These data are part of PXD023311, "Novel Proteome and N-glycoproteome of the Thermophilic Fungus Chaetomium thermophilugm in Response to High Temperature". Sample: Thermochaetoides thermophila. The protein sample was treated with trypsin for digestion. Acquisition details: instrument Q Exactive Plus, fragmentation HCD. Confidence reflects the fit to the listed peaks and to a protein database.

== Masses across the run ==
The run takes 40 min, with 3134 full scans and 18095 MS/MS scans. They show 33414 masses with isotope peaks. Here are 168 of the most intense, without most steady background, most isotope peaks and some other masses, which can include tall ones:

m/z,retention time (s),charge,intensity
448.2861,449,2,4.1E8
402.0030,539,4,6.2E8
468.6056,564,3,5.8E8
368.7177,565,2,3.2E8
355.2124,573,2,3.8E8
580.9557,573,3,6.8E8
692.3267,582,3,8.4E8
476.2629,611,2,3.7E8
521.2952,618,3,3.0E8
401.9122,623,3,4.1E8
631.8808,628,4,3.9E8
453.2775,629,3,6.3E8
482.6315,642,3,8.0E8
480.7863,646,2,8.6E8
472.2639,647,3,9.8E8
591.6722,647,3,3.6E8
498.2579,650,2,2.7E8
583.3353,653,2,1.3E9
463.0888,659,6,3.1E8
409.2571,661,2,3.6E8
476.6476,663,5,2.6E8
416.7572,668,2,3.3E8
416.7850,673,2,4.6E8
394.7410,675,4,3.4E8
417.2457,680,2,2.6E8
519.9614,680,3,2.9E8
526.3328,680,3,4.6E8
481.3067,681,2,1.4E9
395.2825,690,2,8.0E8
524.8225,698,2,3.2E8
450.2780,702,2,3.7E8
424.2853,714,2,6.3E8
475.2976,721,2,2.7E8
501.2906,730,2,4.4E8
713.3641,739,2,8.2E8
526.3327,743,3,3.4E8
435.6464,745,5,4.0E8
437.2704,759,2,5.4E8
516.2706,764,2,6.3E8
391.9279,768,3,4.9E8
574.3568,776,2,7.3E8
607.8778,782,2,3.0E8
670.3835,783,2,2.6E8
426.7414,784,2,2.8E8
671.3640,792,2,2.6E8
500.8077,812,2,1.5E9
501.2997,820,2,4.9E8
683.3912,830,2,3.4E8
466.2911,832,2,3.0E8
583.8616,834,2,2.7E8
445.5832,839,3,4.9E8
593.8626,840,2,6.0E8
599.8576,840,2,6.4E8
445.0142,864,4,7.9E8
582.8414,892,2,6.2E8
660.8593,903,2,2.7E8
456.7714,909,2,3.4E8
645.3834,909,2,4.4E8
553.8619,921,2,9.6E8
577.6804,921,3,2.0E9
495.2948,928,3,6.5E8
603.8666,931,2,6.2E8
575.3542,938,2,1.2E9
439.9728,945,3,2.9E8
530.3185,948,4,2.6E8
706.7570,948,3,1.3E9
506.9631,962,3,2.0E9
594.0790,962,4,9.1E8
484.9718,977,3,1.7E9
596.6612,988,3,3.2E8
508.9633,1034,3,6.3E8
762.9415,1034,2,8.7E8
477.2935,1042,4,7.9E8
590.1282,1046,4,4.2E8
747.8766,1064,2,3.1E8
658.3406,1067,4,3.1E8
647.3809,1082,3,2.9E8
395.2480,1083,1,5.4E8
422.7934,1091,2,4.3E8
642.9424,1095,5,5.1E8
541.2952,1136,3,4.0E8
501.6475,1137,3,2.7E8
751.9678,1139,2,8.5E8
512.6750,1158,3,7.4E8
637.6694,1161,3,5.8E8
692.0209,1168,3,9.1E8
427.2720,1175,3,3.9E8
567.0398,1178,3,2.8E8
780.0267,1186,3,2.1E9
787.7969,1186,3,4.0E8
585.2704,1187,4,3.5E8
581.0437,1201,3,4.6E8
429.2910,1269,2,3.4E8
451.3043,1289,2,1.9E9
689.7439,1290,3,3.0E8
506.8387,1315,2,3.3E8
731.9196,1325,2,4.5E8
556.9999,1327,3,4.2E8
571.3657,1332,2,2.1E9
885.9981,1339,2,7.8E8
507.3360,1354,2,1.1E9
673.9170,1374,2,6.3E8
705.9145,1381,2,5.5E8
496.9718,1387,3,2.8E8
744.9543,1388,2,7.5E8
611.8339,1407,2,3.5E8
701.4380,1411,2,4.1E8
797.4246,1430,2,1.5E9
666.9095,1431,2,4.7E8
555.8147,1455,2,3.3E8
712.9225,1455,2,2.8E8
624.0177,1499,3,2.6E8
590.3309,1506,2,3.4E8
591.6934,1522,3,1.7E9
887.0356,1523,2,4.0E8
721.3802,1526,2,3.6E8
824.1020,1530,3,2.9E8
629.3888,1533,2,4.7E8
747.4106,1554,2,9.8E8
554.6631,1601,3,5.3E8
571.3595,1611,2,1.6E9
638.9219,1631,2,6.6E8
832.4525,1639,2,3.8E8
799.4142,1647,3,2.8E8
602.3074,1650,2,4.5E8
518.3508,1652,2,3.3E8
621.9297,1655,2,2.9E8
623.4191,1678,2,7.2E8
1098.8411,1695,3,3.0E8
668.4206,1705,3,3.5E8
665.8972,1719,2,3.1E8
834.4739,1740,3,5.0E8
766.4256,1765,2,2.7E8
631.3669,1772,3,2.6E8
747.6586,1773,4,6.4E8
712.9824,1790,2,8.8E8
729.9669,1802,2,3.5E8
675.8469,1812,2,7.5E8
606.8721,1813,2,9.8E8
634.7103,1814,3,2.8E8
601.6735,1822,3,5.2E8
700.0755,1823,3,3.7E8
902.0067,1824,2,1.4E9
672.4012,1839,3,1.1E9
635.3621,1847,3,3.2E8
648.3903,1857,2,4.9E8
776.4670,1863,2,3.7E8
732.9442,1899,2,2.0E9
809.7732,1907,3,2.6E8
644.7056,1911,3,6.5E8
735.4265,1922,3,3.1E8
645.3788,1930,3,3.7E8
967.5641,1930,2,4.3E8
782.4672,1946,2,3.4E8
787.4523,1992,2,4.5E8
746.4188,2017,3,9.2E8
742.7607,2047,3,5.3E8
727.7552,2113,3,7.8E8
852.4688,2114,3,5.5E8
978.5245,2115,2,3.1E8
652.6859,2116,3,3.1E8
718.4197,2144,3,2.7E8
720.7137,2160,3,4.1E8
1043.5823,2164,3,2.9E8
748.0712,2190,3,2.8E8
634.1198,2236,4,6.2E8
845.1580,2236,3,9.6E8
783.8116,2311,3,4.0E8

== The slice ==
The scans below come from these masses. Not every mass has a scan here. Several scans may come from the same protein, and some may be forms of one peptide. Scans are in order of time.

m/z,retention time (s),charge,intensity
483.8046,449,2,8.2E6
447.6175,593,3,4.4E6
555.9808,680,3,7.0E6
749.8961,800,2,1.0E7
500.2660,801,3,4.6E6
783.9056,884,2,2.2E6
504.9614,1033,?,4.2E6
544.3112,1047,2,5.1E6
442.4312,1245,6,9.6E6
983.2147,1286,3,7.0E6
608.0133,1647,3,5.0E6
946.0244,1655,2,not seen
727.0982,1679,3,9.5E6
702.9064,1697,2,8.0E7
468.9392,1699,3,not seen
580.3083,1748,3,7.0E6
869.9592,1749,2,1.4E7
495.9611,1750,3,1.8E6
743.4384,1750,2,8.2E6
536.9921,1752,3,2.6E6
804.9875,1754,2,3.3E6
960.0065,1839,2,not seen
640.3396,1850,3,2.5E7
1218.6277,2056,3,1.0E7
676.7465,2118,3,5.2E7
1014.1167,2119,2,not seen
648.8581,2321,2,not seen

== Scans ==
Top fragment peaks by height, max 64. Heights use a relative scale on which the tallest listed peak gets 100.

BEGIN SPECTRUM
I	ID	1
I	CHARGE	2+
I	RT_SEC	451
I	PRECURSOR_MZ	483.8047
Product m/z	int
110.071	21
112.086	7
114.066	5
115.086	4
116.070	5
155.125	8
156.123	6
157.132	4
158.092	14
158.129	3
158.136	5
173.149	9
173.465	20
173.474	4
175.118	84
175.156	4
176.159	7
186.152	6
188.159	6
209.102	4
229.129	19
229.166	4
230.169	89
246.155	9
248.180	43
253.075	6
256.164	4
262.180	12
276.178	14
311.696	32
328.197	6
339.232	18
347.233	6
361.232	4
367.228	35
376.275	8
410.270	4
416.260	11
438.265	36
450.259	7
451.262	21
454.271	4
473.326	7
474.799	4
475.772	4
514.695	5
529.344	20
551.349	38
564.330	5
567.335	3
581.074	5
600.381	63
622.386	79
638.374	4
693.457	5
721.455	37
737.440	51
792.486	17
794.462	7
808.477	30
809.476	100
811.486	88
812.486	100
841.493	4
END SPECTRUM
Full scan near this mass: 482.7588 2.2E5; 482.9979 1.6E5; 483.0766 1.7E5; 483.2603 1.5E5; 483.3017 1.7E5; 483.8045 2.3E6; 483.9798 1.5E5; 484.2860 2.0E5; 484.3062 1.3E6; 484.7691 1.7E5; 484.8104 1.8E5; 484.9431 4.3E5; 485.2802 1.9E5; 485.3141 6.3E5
Fragment ions: 230.169 whole tag, 175.118 y1, 622.386 b4, 600.381 y6, 551.349 b3, 721.455 b5, 438.265 b2, 367.228 b1, 311.696 b4++, 110.071 H immonium, 529.344 y5, 229.129 y2-NH3, 339.232 a1, 792.486 b6, 158.092 y1-NH3, 416.260 y4, 246.155 y2, 112.086 R-NH3 immonium, 328.197 y3-NH3, 693.457 a5, 410.270 a2, 474.799 p-H2O++, 256.164 internal-AIA, 361.232 b5++
Interpretation: (tmt)-HAIAVAR
Confidence: very high, 99%
Source protein: Asparaginase-like protein (CTHT_0019190, G0S305, Chaetomium thermophilum)

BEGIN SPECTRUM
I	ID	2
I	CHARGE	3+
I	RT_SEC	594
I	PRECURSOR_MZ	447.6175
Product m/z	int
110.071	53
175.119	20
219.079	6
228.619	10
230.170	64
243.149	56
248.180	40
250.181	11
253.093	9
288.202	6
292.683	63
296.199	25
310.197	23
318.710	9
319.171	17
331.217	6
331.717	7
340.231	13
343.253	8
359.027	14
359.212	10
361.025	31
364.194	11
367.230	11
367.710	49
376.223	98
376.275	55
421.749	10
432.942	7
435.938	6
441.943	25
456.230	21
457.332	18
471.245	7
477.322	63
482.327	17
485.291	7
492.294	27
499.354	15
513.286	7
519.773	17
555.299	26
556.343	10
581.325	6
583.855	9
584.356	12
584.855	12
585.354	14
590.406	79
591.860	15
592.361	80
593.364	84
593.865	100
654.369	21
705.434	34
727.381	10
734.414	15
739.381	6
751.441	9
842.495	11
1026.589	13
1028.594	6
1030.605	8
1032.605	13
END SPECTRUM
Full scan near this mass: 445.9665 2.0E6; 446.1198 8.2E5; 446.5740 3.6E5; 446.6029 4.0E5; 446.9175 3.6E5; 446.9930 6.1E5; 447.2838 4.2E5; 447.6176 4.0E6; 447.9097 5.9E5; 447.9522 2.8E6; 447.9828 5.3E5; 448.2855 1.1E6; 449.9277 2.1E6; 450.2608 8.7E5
Fragment ions: 376.223 b4++, 590.406 y3, 230.170 whole tag, 477.322 y2, 376.275 y1, 110.071 H immonium, 367.710 b4-NH3++, 705.434 y4, 441.943 p-NH3+++, 310.197 b3-NH3++, 482.327 b2-NH3, 734.414 b4-NH3, 499.354 b2, 250.181 b2++, 842.495 y5, 421.749 y5++, 751.441 b4, 318.710 b3++, 343.253 b1
Interpretation: (tmt)-IRHDLTK(tmt)
Confidence: very high, 99%
Source protein: Prohibitin (CTHT_0063420, G0SEE1, Chaetomium thermophilum)

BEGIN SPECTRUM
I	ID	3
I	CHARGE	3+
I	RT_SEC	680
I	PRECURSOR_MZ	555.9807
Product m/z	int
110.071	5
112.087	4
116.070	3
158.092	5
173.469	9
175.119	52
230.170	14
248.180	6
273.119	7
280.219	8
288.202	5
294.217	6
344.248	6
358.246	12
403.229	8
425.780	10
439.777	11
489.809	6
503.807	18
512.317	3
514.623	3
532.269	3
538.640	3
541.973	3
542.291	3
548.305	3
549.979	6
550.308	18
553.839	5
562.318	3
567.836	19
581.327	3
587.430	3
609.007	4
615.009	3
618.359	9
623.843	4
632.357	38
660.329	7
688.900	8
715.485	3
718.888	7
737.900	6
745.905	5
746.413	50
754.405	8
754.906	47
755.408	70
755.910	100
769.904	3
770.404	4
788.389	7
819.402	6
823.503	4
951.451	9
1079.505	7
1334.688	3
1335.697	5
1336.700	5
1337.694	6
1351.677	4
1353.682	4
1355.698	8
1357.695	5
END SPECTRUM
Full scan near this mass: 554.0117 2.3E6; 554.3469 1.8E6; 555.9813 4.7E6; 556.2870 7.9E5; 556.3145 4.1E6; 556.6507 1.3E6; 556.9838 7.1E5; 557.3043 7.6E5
Fragment ions: 175.119 y1, 746.413 b8++, 632.357 b6++, 567.836 b5++, 550.308 p-NH3+++, 503.807 b4++, 230.170 whole tag, 358.246 b2++, 439.777 b3++, 951.451 y7, 403.229 y3, 688.900 b7++, 273.119 y2-NH3, 660.329 y5, 1079.505 y8, 788.389 y6, 294.217 b1++, 737.900 b8-NH3++, 549.979 p-H2O+++, 158.092 y1-NH3, 112.087 R-NH3 immonium, 623.843 b6-NH3++, 532.269 y4, 587.430 b1, 715.485 b2
Interpretation: (tmt)-K(tmt)QYQQELDR
Confidence: very high, 99%
Source protein: Nucleoporin NUP120 (NUP120, G0S0E7, Chaetomium thermophilum)

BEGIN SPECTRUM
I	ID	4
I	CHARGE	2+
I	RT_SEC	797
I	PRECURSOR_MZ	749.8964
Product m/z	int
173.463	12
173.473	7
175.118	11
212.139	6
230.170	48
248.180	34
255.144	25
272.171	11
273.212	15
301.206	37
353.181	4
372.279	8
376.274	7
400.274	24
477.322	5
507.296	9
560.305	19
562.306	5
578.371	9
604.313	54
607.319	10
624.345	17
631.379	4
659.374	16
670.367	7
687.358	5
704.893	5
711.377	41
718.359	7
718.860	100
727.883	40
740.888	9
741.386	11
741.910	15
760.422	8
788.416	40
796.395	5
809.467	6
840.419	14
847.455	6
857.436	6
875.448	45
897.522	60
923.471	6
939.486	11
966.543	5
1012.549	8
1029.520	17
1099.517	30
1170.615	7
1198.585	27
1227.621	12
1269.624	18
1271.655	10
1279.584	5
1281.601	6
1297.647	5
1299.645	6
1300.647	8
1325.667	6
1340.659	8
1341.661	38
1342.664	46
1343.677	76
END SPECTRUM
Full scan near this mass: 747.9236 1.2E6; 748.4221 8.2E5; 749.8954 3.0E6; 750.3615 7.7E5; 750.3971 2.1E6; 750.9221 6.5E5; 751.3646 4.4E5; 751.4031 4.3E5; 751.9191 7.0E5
Fragment ions: 230.170 whole tag, 875.448 b6, 711.377 y7, 788.416 b5, 301.206 b1, 1099.517 y10, 1198.585 y11, 255.144 y2-NH3, 400.274 b2, 560.305 b3, 1029.520 b8, 624.345 y6, 659.374 b4, 273.212 a1, 840.419 y8, 1227.621 b10, 175.118 y1, 939.486 y9, 741.386 p-NH3++, 272.171 y2, 607.319 y6-NH3, 740.888 p-H2O++, 760.422 a5, 372.279 a2, 847.455 a6, 857.436 b6-H2O, 353.181 internal-PGPT, 631.379 a4
Interpretation: (tmt)-AVC(cam)VESPGPTPR
Confidence: very high, 99%
Source protein: Nucleoporin NUP120 (NUP120, G0S0E7, Chaetomium thermophilum)

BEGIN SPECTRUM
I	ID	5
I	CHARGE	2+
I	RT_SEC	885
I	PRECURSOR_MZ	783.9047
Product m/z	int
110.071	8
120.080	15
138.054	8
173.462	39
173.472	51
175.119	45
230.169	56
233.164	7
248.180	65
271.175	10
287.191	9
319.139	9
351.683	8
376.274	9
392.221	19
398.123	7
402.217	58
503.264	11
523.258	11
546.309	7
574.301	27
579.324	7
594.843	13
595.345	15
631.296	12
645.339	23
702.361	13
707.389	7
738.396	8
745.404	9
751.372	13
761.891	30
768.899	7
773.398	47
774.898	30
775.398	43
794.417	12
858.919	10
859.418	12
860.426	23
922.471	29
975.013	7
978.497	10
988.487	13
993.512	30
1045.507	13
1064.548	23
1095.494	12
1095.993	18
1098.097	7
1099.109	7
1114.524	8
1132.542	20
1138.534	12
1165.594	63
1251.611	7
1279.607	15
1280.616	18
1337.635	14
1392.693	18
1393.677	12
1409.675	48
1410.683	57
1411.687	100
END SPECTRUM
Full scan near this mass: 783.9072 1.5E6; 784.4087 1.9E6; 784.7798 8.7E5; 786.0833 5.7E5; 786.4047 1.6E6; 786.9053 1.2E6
Fragment ions: 1165.594 y12, 402.217 b2, 230.169 whole tag, 773.398 b7, 175.119 y1, 775.398 p-NH3++, 774.898 p-H2O++, 993.512 y10, 922.471 y9, 574.301 b4, 645.339 b5, 1064.548 y11, 860.426 b8, 1132.542 b11, 1392.693 b13, 1280.616 y13, 120.080 F immonium, 1279.607 b12, 1045.507 b10, 988.487 b9, 702.361 b6, 794.417 y7, 503.264 b3, 271.175 y2-NH3, 287.191 b1, 745.404 a7, 1114.524 b11-H2O, 546.309 a4, 707.389 y6, 1251.611 a12, 579.324 y5
Interpretation: (tmt)-GDTAAGASQGSFIR
Confidence: very high, 99%
Source protein: Vacuolar transporter chaperone complex subunit 4 (CTHT_0057210, G0SCH1, Chaetomium thermophilum)

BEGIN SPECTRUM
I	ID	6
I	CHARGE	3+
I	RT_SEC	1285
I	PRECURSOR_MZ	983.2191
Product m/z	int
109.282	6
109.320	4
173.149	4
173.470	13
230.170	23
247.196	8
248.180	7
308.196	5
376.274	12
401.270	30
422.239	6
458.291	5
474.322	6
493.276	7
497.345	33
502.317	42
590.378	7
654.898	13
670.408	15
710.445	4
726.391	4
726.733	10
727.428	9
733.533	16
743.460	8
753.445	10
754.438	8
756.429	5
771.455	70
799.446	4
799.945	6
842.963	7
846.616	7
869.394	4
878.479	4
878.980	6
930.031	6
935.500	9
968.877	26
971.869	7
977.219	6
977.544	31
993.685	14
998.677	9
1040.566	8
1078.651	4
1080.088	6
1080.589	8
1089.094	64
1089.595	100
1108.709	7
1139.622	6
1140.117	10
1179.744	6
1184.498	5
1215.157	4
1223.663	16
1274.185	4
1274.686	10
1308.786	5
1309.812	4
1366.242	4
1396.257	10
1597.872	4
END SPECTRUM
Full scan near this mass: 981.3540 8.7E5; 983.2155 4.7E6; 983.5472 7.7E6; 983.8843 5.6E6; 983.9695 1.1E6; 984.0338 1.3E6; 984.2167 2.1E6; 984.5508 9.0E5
Fragment ions: nothing assigned
Interpretation: unassigned

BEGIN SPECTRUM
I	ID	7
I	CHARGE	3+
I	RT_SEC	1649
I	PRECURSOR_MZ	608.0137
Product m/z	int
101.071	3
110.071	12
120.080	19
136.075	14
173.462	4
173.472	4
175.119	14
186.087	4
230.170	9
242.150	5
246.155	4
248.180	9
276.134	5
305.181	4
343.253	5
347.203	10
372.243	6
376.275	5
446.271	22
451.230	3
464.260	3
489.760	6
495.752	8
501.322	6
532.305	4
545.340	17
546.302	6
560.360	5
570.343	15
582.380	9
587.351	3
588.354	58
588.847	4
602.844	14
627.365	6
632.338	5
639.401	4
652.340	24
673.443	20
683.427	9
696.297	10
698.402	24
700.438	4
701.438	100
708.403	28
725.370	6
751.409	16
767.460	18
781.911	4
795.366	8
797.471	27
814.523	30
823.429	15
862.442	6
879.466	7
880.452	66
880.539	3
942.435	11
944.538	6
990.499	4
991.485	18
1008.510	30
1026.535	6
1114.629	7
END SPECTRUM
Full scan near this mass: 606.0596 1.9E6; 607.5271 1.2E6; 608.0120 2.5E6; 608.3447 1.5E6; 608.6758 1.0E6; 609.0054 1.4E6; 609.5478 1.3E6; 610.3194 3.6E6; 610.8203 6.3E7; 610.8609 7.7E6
Fragment ions: 701.438 b5, 880.452 y8, 588.354 b4, 814.523 b6, 1008.510 y9, 708.403 y6, 446.271 y4, 673.443 a5, 991.485 y9-NH3, 545.340 y5, 570.343 b4-H2O, 823.429 y7, 136.075 Y immonium, 175.119 y1, 347.203 y3, 683.427 b5-H2O, 230.170 whole tag, 495.752 y9-H2O++, 1114.629 b9, 862.442 y8-H2O, 501.322 b3, 560.360 a4, 343.253 b1, 242.150 internal-LQ, 186.087 internal-QG, 990.499 y9-H2O, 246.155 y2, 101.071 Q immonium
Interpretation: (tmt)-LTGSLLQGDYVVTAR
Confidence: very high, 99%
Source protein: Vesicular-fusion protein SEC18 (CTHT_0006660, G0RYH0, Chaetomium thermophilum)

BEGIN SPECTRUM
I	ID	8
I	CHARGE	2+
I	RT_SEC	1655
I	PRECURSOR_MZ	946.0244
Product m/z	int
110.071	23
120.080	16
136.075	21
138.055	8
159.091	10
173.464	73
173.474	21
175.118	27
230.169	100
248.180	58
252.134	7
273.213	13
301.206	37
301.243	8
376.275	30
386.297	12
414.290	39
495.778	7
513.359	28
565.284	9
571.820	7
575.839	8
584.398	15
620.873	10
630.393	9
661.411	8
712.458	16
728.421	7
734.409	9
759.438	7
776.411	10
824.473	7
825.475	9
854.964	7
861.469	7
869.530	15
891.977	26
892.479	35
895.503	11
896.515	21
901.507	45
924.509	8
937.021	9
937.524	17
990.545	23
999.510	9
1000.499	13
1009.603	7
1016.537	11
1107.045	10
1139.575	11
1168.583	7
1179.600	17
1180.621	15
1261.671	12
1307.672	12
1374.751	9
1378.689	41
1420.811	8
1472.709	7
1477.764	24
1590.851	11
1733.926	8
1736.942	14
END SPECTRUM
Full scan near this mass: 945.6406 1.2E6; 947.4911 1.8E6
Fragment ions: 230.169 whole tag, 901.507 y8, 1378.689 y12, 414.290 b2, 301.206 b1, 513.359 b3, 175.118 y1, 1477.764 y13, 990.545 b7, 136.075 Y immonium, 1179.600 y10, 937.524 p-NH3++, 712.458 b5, 584.398 b4, 273.213 a1, 1307.672 y11, 386.297 a2, 1261.671 b10, 1590.851 y14, 1016.537 y9, 630.393 y5, 1374.751 b11, 999.510 y9-NH3, 937.021 p-H2O++, 759.438 y6
Interpretation: (tmt)-AIVAQYDAAELITQR
Confidence: very high, 99%
Source protein: Prohibitin (CTHT_0063420, G0SEE1, Chaetomium thermophilum)

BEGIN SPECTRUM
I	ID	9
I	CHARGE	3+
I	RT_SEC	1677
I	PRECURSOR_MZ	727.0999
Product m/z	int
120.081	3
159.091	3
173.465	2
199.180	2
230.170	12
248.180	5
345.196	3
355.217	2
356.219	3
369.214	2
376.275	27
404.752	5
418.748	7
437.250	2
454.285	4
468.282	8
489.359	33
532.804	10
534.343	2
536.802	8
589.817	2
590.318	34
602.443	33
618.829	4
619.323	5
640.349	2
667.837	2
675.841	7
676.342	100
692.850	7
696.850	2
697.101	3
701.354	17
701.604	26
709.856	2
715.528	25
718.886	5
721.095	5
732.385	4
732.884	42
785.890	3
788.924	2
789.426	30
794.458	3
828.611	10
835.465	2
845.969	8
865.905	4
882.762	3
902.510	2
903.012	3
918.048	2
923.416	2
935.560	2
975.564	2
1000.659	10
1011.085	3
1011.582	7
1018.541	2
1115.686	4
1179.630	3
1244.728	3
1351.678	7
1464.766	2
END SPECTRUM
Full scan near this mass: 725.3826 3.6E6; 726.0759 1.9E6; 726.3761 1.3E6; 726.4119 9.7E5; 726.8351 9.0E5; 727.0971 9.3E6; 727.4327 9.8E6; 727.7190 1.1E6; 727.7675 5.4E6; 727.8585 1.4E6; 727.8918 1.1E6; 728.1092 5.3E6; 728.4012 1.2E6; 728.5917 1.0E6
Fragment ions: nothing assigned
Interpretation: no confident match

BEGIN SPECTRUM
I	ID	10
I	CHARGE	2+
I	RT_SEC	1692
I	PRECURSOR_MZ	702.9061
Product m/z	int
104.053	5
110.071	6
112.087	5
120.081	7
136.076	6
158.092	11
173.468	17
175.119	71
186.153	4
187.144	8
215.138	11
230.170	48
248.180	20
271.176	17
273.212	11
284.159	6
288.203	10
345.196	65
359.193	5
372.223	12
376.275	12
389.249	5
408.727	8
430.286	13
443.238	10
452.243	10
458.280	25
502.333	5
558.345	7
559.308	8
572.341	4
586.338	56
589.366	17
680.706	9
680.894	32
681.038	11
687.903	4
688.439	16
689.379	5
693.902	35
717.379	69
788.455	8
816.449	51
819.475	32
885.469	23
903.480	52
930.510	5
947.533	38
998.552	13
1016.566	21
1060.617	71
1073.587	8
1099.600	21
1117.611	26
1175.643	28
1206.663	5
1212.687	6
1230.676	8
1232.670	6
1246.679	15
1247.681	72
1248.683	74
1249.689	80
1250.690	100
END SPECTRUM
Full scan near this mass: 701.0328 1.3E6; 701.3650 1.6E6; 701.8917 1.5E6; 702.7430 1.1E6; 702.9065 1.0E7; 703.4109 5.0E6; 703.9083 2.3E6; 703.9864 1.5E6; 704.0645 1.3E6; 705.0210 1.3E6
Fragment ions: 1060.617 y9, 175.119 y1, 717.379 b4, 345.196 b1, 586.338 b3, 903.480 b6, 816.449 b5, 230.170 whole tag, 947.533 y8, 693.902 p-H2O++, 819.475 y7, 1117.611 b8, 458.280 b2, 885.469 b6-H2O, 1016.566 b7, 1099.600 b8-H2O, 271.176 y2-NH3, 589.366 y5, 688.439 y6, 998.552 b7-H2O, 430.286 a2, 372.223 y3-NH3, 215.138 internal-LT, 158.092 y1-NH3, 288.203 y2, 788.455 a5, 187.144 internal-LT-CO, 558.345 a3, 1212.687 b9-H2O, 104.053 M immonium, 389.249 y3, 502.333 y4, 112.087 R-NH3 immonium, 930.510 y8-NH3, 572.341 y5-NH3
Interpretation: (tmt)-DLQMVSLTLR
Confidence: very high, 99%
Source protein: Prohibitin (CTHT_0063420, G0SEE1, Chaetomium thermophilum)

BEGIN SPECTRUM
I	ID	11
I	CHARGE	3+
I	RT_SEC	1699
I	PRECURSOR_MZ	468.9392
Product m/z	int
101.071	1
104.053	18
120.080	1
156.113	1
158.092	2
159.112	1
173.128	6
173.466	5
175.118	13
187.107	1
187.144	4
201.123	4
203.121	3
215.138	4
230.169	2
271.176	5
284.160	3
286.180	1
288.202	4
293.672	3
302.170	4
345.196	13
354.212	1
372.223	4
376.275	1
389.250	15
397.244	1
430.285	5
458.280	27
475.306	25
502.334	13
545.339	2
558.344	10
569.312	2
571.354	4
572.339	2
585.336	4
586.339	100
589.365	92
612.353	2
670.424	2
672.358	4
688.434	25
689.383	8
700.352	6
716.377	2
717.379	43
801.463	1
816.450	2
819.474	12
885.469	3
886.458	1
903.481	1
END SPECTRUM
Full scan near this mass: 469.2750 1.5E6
Same neutral mass as scan 10, at another charge and at about the same time. Recurring here: that scan's b6, y1, y2, y3, y4, y5, y6 and y7.
Fragment ions: 586.339 b3, 589.365 y5, 717.379 b4, 458.280 b2, 688.434 y6, 104.053 M immonium, 389.250 y3, 502.334 y4, 345.196 b1, 175.118 y1, 819.474 y7, 558.344 a3, 689.383 a4, 173.128 internal-SL-CO, 700.352 b4-NH3, 430.285 a2, 271.176 y2-NH3, 372.223 y3-NH3, 187.144 internal-LT-CO, 215.138 internal-LT, 571.354 y5-H2O, 288.202 y2, 302.170 internal-SLT, 201.123 internal-SL, 284.160 internal-SLT-H2O, 885.469 b6-H2O, 670.424 y6-H2O, 158.092 y1-NH3, 572.339 y5-NH3, 569.312 b3-NH3, 816.450 b5, 230.169 whole tag, 101.071 Q immonium, 187.107 internal-VS, 903.481 b6, 286.180 y5-H2O++, 354.212 y9+++, 801.463 y7-H2O, 886.458 b6-NH3, 159.112 internal-VS-CO
Interpretation: (tmt)-DLQMVSLTLR
Confidence: very high, 99%
Source protein: Prohibitin (CTHT_0063420, G0SEE1, Chaetomium thermophilum)

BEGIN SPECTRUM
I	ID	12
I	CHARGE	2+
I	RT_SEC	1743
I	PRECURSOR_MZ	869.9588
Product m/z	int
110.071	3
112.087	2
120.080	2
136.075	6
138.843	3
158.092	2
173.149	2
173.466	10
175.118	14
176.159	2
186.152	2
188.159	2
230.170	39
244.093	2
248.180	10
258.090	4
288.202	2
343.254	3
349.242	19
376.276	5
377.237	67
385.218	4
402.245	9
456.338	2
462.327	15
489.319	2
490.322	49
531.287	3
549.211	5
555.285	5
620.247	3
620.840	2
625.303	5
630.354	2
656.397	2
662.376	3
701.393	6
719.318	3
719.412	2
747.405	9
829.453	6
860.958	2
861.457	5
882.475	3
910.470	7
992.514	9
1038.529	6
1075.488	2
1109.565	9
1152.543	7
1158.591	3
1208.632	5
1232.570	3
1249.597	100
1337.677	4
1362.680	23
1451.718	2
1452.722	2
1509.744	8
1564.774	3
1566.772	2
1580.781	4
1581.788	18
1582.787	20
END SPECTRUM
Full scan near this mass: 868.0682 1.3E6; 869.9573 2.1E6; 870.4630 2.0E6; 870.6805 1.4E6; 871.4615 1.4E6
Fragment ions: 1249.597 y10, 377.237 b1, 490.322 b2, 230.170 whole tag, 1362.680 y11, 349.242 a1, 462.327 a2, 175.118 y1, 1109.565 b7, 402.245 y3, 992.514 y8, 747.405 b4, 910.470 b5, 1152.543 y9, 1038.529 b6, 701.393 y6, 136.075 Y immonium, 829.453 y7, 1208.632 b8, 549.211 internal-PC(cam)YQ, 861.457 p-H2O++ isotope, 625.303 y10++, 385.218 y3-NH3, 1337.677 b9, 258.090 internal-PC(cam), 620.247 internal-PC(cam)YQA, 882.475 a5, 719.318 internal-PC(cam)YQAV, 1232.570 y10-NH3, 531.287 y4, 860.958 p-H2O++, 1452.722 b10 isotope, 120.080 F immonium, 1451.718 b10, 630.354 y5, 288.202 y2, 719.412 a4, 244.093 internal-EN, 112.087 R-NH3 immonium, 158.092 y1-NH3
Interpretation: (tmt)-FLPC(cam)YQAVENLR
Confidence: very high, 99%
Source protein: Asparaginase-like protein (CTHT_0019190, G0S305, Chaetomium thermophilum)

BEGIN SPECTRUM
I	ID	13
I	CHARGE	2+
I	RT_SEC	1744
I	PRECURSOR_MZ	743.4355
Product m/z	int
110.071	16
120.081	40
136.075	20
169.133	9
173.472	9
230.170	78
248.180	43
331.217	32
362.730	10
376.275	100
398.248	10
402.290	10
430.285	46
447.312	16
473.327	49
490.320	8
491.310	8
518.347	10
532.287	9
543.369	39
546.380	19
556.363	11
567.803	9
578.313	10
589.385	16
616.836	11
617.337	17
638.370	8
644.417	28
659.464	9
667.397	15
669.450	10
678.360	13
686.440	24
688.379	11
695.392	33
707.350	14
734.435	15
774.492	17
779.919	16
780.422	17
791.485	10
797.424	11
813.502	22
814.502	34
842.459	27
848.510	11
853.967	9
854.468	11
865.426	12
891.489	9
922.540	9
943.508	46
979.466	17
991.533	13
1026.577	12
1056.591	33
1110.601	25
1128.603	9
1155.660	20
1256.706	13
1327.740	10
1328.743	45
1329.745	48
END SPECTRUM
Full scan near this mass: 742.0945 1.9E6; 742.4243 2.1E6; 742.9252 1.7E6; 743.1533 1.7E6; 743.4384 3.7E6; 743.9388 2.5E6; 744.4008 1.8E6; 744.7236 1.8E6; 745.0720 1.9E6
Fragment ions: 376.275 y1, 230.170 whole tag, 943.508 y6, 430.285 b2, 120.081 F immonium, 543.369 b3, 1056.591 y7, 695.392 y4, 331.217 b1, 644.417 b4, 842.459 y5, 1110.601 b8, 1155.660 y8, 734.435 p-H2O++, 678.360 y4-NH3, 848.510 b6, 791.485 b5, 402.290 a2, 638.370 y3
Interpretation: (tmt)-TVITFGFDK(tmt)
Confidence: very high, 99%
Source protein: Secreted protein (CTHT_0010820, G0S0Q1, Chaetomium thermophilum)

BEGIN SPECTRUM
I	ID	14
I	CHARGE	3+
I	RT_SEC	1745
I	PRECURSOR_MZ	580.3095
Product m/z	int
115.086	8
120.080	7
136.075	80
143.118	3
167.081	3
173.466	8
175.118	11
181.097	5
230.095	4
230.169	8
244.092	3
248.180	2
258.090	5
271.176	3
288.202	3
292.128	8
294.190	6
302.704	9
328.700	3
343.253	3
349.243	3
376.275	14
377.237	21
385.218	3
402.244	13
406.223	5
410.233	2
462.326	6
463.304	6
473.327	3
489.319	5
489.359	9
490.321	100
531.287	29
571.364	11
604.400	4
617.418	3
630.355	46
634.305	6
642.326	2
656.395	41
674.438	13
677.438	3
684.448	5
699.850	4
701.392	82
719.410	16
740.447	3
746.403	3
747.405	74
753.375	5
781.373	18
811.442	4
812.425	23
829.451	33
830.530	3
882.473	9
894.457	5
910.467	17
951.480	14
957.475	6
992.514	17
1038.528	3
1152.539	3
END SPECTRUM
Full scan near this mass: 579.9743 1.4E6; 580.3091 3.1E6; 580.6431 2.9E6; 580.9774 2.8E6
The same neutral mass as scan 12, at another charge and at about the same time. The peaks in common include that scan's y2, y3, y4, y5, y6, y7, y8 and y9.
Fragment ions: 490.321 b2, 701.392 y6, 136.075 Y immonium, 747.405 b4, 630.355 y5, 829.451 y7, 531.287 y4, 812.425 y7-NH3, 377.237 b1, 910.467 b5, 992.514 y8, 719.410 a4, 402.244 y3, 175.118 y1, 882.473 a5, 230.169 whole tag, 292.128 internal-YQ, 120.080 F immonium, 462.326 a2, 406.223 y7-H2O++, 258.090 internal-PC(cam), 811.442 y7-H2O, 230.095 internal-PC(cam)-CO, 385.218 y3-NH3, 288.202 y2, 244.092 internal-EN, 349.243 a1, 1038.528 b6, 1152.539 y9, 271.176 y2-NH3
Interpretation: (tmt)-FLPC(cam)YQAVENLR
Confidence: very high, 99%
Source protein: Asparaginase-like protein (CTHT_0019190, G0S305, Chaetomium thermophilum)

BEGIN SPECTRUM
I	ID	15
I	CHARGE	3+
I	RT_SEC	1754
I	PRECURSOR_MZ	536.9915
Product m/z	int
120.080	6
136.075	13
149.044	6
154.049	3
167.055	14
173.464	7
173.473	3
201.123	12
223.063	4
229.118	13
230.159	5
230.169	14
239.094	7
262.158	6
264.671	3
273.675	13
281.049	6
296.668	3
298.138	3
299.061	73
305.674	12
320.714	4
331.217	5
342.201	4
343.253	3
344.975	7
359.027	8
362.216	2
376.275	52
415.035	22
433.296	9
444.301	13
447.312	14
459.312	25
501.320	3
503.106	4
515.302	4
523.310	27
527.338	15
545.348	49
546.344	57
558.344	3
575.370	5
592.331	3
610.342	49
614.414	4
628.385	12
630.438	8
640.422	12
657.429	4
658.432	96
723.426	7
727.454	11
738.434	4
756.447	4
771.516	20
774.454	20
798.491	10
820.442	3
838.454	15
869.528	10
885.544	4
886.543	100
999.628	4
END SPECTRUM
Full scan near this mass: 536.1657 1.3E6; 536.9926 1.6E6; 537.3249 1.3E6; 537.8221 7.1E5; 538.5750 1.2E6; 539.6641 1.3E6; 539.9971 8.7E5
Fragment ions: 886.543 b6, 658.432 b4, 546.344 y3-CH4SO, 376.275 y1, 545.348 b3, 610.342 y3, 523.310 y2, 459.312 y2-CH4SO, 771.516 b5, 774.454 y5-CH4SO, 838.454 y5, 527.338 b3-H2O, 230.169 whole tag, 229.118 internal-ID, 273.675 y3-CH4SO++, 444.301 b2, 305.674 y3++, 640.422 b4-H2O, 201.123 internal-LS, 630.438 a4, 723.426 y4, 262.158 y2++, 331.217 b1, 230.159 y2-CH4SO++, 999.628 b7, 342.201 internal-LID, 820.442 y5-H2O, 592.331 y3-H2O, 296.668 y3-H2O++, 362.216 y4++
Interpretation: (tmt)-TITLIDLSM(ox)K(tmt)
Confidence: very high, 99%
Source protein: Vesicular-fusion protein SEC18 (CTHT_0006660, G0RYH0, Chaetomium thermophilum)

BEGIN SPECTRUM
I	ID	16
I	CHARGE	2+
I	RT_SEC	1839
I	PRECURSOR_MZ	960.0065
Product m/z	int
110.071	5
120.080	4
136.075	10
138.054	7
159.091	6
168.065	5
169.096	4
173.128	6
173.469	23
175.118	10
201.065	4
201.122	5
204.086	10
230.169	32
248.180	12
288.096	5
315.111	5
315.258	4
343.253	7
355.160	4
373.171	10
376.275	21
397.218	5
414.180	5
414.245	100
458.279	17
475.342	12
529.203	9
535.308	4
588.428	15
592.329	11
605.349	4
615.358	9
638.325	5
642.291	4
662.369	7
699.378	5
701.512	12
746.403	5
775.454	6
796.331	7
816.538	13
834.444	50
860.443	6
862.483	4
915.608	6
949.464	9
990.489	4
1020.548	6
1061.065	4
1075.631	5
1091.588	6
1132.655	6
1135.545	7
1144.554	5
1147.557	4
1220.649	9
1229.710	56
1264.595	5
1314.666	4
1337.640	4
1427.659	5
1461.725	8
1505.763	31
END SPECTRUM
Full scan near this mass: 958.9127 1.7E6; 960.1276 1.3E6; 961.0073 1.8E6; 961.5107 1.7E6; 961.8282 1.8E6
Fragment ions: 414.245 y4, 230.169 whole tag, 1505.763 b13, 458.279 b2, 175.118 y1, 1461.725 y15, 343.253 b1, 662.369 b4, 775.454 b5, 1020.548 b8, 1091.588 b9, 699.378 y7, 1144.554 y12, 397.218 y4-NH3, 1314.666 y14, 862.483 b6, 315.258 a1, 605.349 b3, 120.080 F immonium, 355.160 internal-DPAA
Interpretation: (tmt)-LDFGLSSAAEGLDPAAR
Confidence: very high, 99%
Source protein: Glucose-6-phosphate 1-epimerase (CTHT_0058850, G0SCY8, Chaetomium thermophilum)

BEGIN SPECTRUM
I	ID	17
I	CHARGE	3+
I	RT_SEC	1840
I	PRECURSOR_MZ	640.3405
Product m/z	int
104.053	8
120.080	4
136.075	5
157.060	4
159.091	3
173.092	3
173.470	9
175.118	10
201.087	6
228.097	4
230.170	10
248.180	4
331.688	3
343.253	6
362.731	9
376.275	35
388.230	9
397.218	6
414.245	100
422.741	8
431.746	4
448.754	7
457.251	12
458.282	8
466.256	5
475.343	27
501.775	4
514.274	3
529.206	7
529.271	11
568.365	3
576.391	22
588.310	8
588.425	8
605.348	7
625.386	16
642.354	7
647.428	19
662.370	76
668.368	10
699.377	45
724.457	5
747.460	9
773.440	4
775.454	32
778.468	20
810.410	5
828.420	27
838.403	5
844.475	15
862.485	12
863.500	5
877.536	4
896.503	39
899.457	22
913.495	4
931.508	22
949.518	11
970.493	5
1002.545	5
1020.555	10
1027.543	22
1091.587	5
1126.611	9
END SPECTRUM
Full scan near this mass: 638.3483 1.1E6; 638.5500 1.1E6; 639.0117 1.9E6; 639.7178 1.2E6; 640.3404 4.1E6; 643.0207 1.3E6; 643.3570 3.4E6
The same neutral mass as scan 16, at another charge and at about the same time. The peaks in common include that scan's b4, b5, b6, b8, b9, y1, y4 and y7.
Fragment ions: 414.245 y4, 662.370 b4, 699.377 y7, 775.454 b5, 828.420 y8, 931.508 b7-H2O, 899.457 y9, 844.475 b6-H2O, 862.485 b6, 529.271 y5, 949.518 b7, 1020.555 b8, 230.170 whole tag, 175.118 y1, 747.460 a5, 458.282 b2, 605.348 b3, 642.354 y6, 343.253 b1, 397.218 y4-NH3, 201.087 internal-AE, 1002.545 b8-H2O, 810.410 y8-H2O, 970.493 y10, 1091.587 b9, 120.080 F immonium, 173.092 internal-AE-CO
Interpretation: (tmt)-LDFGLSSAAEGLDPAAR
Confidence: very high, 99%
Source protein: Glucose-6-phosphate 1-epimerase (CTHT_0058850, G0SCY8, Chaetomium thermophilum)

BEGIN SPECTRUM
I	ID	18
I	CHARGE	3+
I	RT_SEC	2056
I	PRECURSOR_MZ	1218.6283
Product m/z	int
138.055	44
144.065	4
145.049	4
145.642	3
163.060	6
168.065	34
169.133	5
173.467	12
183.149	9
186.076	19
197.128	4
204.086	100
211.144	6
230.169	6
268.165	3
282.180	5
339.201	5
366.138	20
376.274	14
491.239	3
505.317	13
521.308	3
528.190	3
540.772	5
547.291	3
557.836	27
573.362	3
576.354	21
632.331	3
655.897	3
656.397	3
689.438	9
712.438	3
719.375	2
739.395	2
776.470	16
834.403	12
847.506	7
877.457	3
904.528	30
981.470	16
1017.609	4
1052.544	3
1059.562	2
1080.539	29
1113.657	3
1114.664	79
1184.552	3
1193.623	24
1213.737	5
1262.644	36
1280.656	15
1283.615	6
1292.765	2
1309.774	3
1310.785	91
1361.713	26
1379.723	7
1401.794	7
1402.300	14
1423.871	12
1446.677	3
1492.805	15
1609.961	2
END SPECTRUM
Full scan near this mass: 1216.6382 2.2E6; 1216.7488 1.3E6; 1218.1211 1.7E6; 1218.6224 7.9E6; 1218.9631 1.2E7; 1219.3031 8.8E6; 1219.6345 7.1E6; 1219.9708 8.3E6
Fragment ions: nothing assigned
Interpretation: unassigned

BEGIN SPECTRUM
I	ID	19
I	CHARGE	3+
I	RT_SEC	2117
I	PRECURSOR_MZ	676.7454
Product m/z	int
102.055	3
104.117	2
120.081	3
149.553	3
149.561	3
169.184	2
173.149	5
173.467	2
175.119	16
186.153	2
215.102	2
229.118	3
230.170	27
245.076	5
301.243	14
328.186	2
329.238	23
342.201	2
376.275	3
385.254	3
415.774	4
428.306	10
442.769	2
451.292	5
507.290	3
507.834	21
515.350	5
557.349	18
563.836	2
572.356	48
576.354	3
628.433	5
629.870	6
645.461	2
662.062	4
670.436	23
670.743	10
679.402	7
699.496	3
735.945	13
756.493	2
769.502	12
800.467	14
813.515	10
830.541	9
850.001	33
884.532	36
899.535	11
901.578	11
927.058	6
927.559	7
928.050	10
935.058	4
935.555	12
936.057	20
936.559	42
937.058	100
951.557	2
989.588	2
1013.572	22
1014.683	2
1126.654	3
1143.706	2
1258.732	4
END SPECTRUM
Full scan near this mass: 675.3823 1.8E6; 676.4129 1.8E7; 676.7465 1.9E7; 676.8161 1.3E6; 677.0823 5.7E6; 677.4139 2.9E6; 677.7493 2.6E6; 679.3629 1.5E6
Fragment ions: 572.356 y8++, 884.532 b6, 850.001 y13++, 230.170 whole tag, 329.238 b1, 670.436 b4, 1013.572 b7, 507.834 y7++, 557.349 b3, 175.119 y1, 800.467 y12++, 301.243 a1, 735.945 y11++, 769.502 b5, 901.578 y6, 670.743 p-NH3+++, 428.306 b2, 813.515 y5-NH3, 830.541 y5, 927.559 b13++ isotope, 679.402 y10++, 927.058 b13++, 629.870 y9++, 245.076 internal-DE, 515.350 y2-NH3, 628.433 y3-NH3, 451.292 y6++, 1258.732 y9, 415.774 y5++, 229.118 internal-VE, 102.055 E immonium, 1126.654 b8, 215.102 internal-VD, 328.186 internal-LVD, 1143.706 y8, 645.461 y3, 342.201 internal-VEL, 756.493 y4-NH3
Interpretation: (tmt)-VVELVDEIAGQLK(tmt)R via the M+1 peak
Confidence: very high, 99%
Source protein: D-amino-acid oxidase-like protein (CTHT_0037050, G0S7P3, Chaetomium thermophilum)

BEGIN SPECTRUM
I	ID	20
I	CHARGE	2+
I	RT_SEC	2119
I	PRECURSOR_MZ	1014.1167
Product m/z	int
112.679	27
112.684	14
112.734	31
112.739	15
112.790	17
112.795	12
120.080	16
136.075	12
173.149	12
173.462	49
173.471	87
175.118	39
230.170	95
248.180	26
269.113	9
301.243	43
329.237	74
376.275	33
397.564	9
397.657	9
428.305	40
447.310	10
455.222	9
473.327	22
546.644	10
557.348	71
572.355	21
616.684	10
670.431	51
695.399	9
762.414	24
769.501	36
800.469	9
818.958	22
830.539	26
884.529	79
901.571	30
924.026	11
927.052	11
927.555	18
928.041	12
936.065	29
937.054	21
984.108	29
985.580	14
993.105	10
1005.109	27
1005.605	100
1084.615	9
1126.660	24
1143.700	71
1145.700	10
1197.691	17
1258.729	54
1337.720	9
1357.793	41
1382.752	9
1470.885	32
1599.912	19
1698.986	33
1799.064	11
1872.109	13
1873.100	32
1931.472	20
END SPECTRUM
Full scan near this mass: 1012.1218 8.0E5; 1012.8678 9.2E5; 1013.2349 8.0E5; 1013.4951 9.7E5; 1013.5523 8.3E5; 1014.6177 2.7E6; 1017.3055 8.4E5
Fragment ions: 1005.605 p-NH3++, 230.170 whole tag, 884.529 b6, 329.237 b1, 1143.700 y8, 557.348 b3, 1258.729 y9, 670.431 b4, 301.243 a1, 1357.793 y10, 428.305 b2, 175.118 y1, 769.501 b5, 1698.986 y13, 1470.885 y11, 901.571 y6, 1005.109 p-H2O++, 830.539 y5, 1126.660 b8, 572.355 y8++, 1599.912 y12, 927.555 b13++ isotope, 1197.691 b9, 927.052 b13++, 1382.752 b11, 800.469 y12++
Interpretation: (tmt)-VVELVDEIAGQLK(tmt)R
Confidence: very high, 99%
Source protein: D-amino-acid oxidase-like protein (CTHT_0037050, G0S7P3, Chaetomium thermophilum)

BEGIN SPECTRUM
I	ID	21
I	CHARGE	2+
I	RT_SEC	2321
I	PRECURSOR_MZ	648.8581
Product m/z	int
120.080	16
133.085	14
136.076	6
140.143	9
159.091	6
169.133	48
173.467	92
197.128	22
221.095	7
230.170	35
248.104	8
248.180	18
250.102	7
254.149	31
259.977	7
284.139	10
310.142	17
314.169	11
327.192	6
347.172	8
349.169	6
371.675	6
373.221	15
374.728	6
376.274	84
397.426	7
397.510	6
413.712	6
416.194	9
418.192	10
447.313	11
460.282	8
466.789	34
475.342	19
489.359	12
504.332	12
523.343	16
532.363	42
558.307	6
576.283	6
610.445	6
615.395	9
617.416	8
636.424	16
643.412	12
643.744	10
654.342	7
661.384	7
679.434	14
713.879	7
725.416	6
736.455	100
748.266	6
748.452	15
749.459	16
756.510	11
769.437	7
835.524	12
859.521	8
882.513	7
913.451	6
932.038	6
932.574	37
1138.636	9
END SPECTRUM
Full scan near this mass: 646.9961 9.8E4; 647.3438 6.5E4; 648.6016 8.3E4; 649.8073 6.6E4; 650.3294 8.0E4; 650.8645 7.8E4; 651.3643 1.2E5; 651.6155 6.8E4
Fragment ions: nothing assigned
Interpretation: unknown

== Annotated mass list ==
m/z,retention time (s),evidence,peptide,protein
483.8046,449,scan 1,(tmt)-HAIAVAR,Asparaginase-like protein (G0S305)
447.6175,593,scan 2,(tmt)-IRHDLTK(tmt),Prohibitin (G0SEE1)
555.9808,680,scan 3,(tmt)-K(tmt)QYQQELDR,NUP120
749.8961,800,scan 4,(tmt)-AVC(cam)VESPGPTPR,NUP120
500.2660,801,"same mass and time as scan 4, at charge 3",(tmt)-AVC(cam)VESPGPTPR,NUP120
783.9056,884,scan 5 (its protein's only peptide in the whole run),(tmt)-GDTAAGASQGSFIR,Vacuolar transporter chaperone complex subunit 4 (G0SCH1) (rests on one peptide)
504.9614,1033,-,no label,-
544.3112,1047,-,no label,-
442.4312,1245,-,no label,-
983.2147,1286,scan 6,no label,-
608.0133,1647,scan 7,(tmt)-LTGSLLQGDYVVTAR,Vesicular-fusion protein SEC18 (G0RYH0)
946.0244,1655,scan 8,(tmt)-AIVAQYDAAELITQR,Prohibitin (G0SEE1)
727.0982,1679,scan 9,no label,-
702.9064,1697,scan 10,(tmt)-DLQMVSLTLR,Prohibitin (G0SEE1)
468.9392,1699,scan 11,(tmt)-DLQMVSLTLR,Prohibitin (G0SEE1)
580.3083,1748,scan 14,(tmt)-FLPC(cam)YQAVENLR,Asparaginase-like protein (G0S305)
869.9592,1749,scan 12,(tmt)-FLPC(cam)YQAVENLR,Asparaginase-like protein (G0S305)
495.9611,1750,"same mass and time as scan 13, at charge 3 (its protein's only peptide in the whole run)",(tmt)-TVITFGFDK(tmt),Secreted protein (G0S0Q1) (rests on one peptide)
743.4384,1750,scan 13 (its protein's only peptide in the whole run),(tmt)-TVITFGFDK(tmt),Secreted protein (G0S0Q1) (rests on one peptide)
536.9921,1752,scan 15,(tmt)-TITLIDLSM(ox)K(tmt),Vesicular-fusion protein SEC18 (G0RYH0)
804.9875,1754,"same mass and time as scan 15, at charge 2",(tmt)-TITLIDLSM(ox)K(tmt),Vesicular-fusion protein SEC18 (G0RYH0)
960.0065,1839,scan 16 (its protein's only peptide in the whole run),(tmt)-LDFGLSSAAEGLDPAAR,Glucose-6-phosphate 1-epimerase (G0SCY8) (rests on one peptide)
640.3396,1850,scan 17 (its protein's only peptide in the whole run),(tmt)-LDFGLSSAAEGLDPAAR,Glucose-6-phosphate 1-epimerase (G0SCY8) (rests on one peptide)
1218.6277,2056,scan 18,no label,-
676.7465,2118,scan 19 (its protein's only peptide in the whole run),(tmt)-VVELVDEIAGQLK(tmt)R via the M+1 peak,D-amino-acid oxidase-like protein (G0S7P3) (rests on one peptide)
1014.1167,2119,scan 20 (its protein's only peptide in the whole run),(tmt)-VVELVDEIAGQLK(tmt)R,D-amino-acid oxidase-like protein (G0S7P3) (rests on one peptide)
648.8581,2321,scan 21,no label,-

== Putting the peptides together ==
- Scans 1, 12 and 14: 2 peptides of Asparaginase-like protein (CTHT_0019190, G0S305, Chaetomium thermophilum). These scans cover residues 113-119 and 270-281 of its 352 residues.
- Scans 2, 8, 10 and 11: 3 peptides of Prohibitin (CTHT_0063420, G0SEE1, Chaetomium thermophilum). These scans cover residues 84-93, 129-143 and 150-156 of its 276 residues.
- Scans 3 and 4: 2 peptides of Nucleoporin NUP120 (NUP120, G0S0E7, Chaetomium thermophilum). These scans cover residues 431-442 and 1228-1236 of its 1262 residues.
- Scans 7 and 15: 2 peptides of Vesicular-fusion protein SEC18 (CTHT_0006660, G0RYH0, Chaetomium thermophilum). These scans cover residues 161-175 and 278-287 of its 900 residues.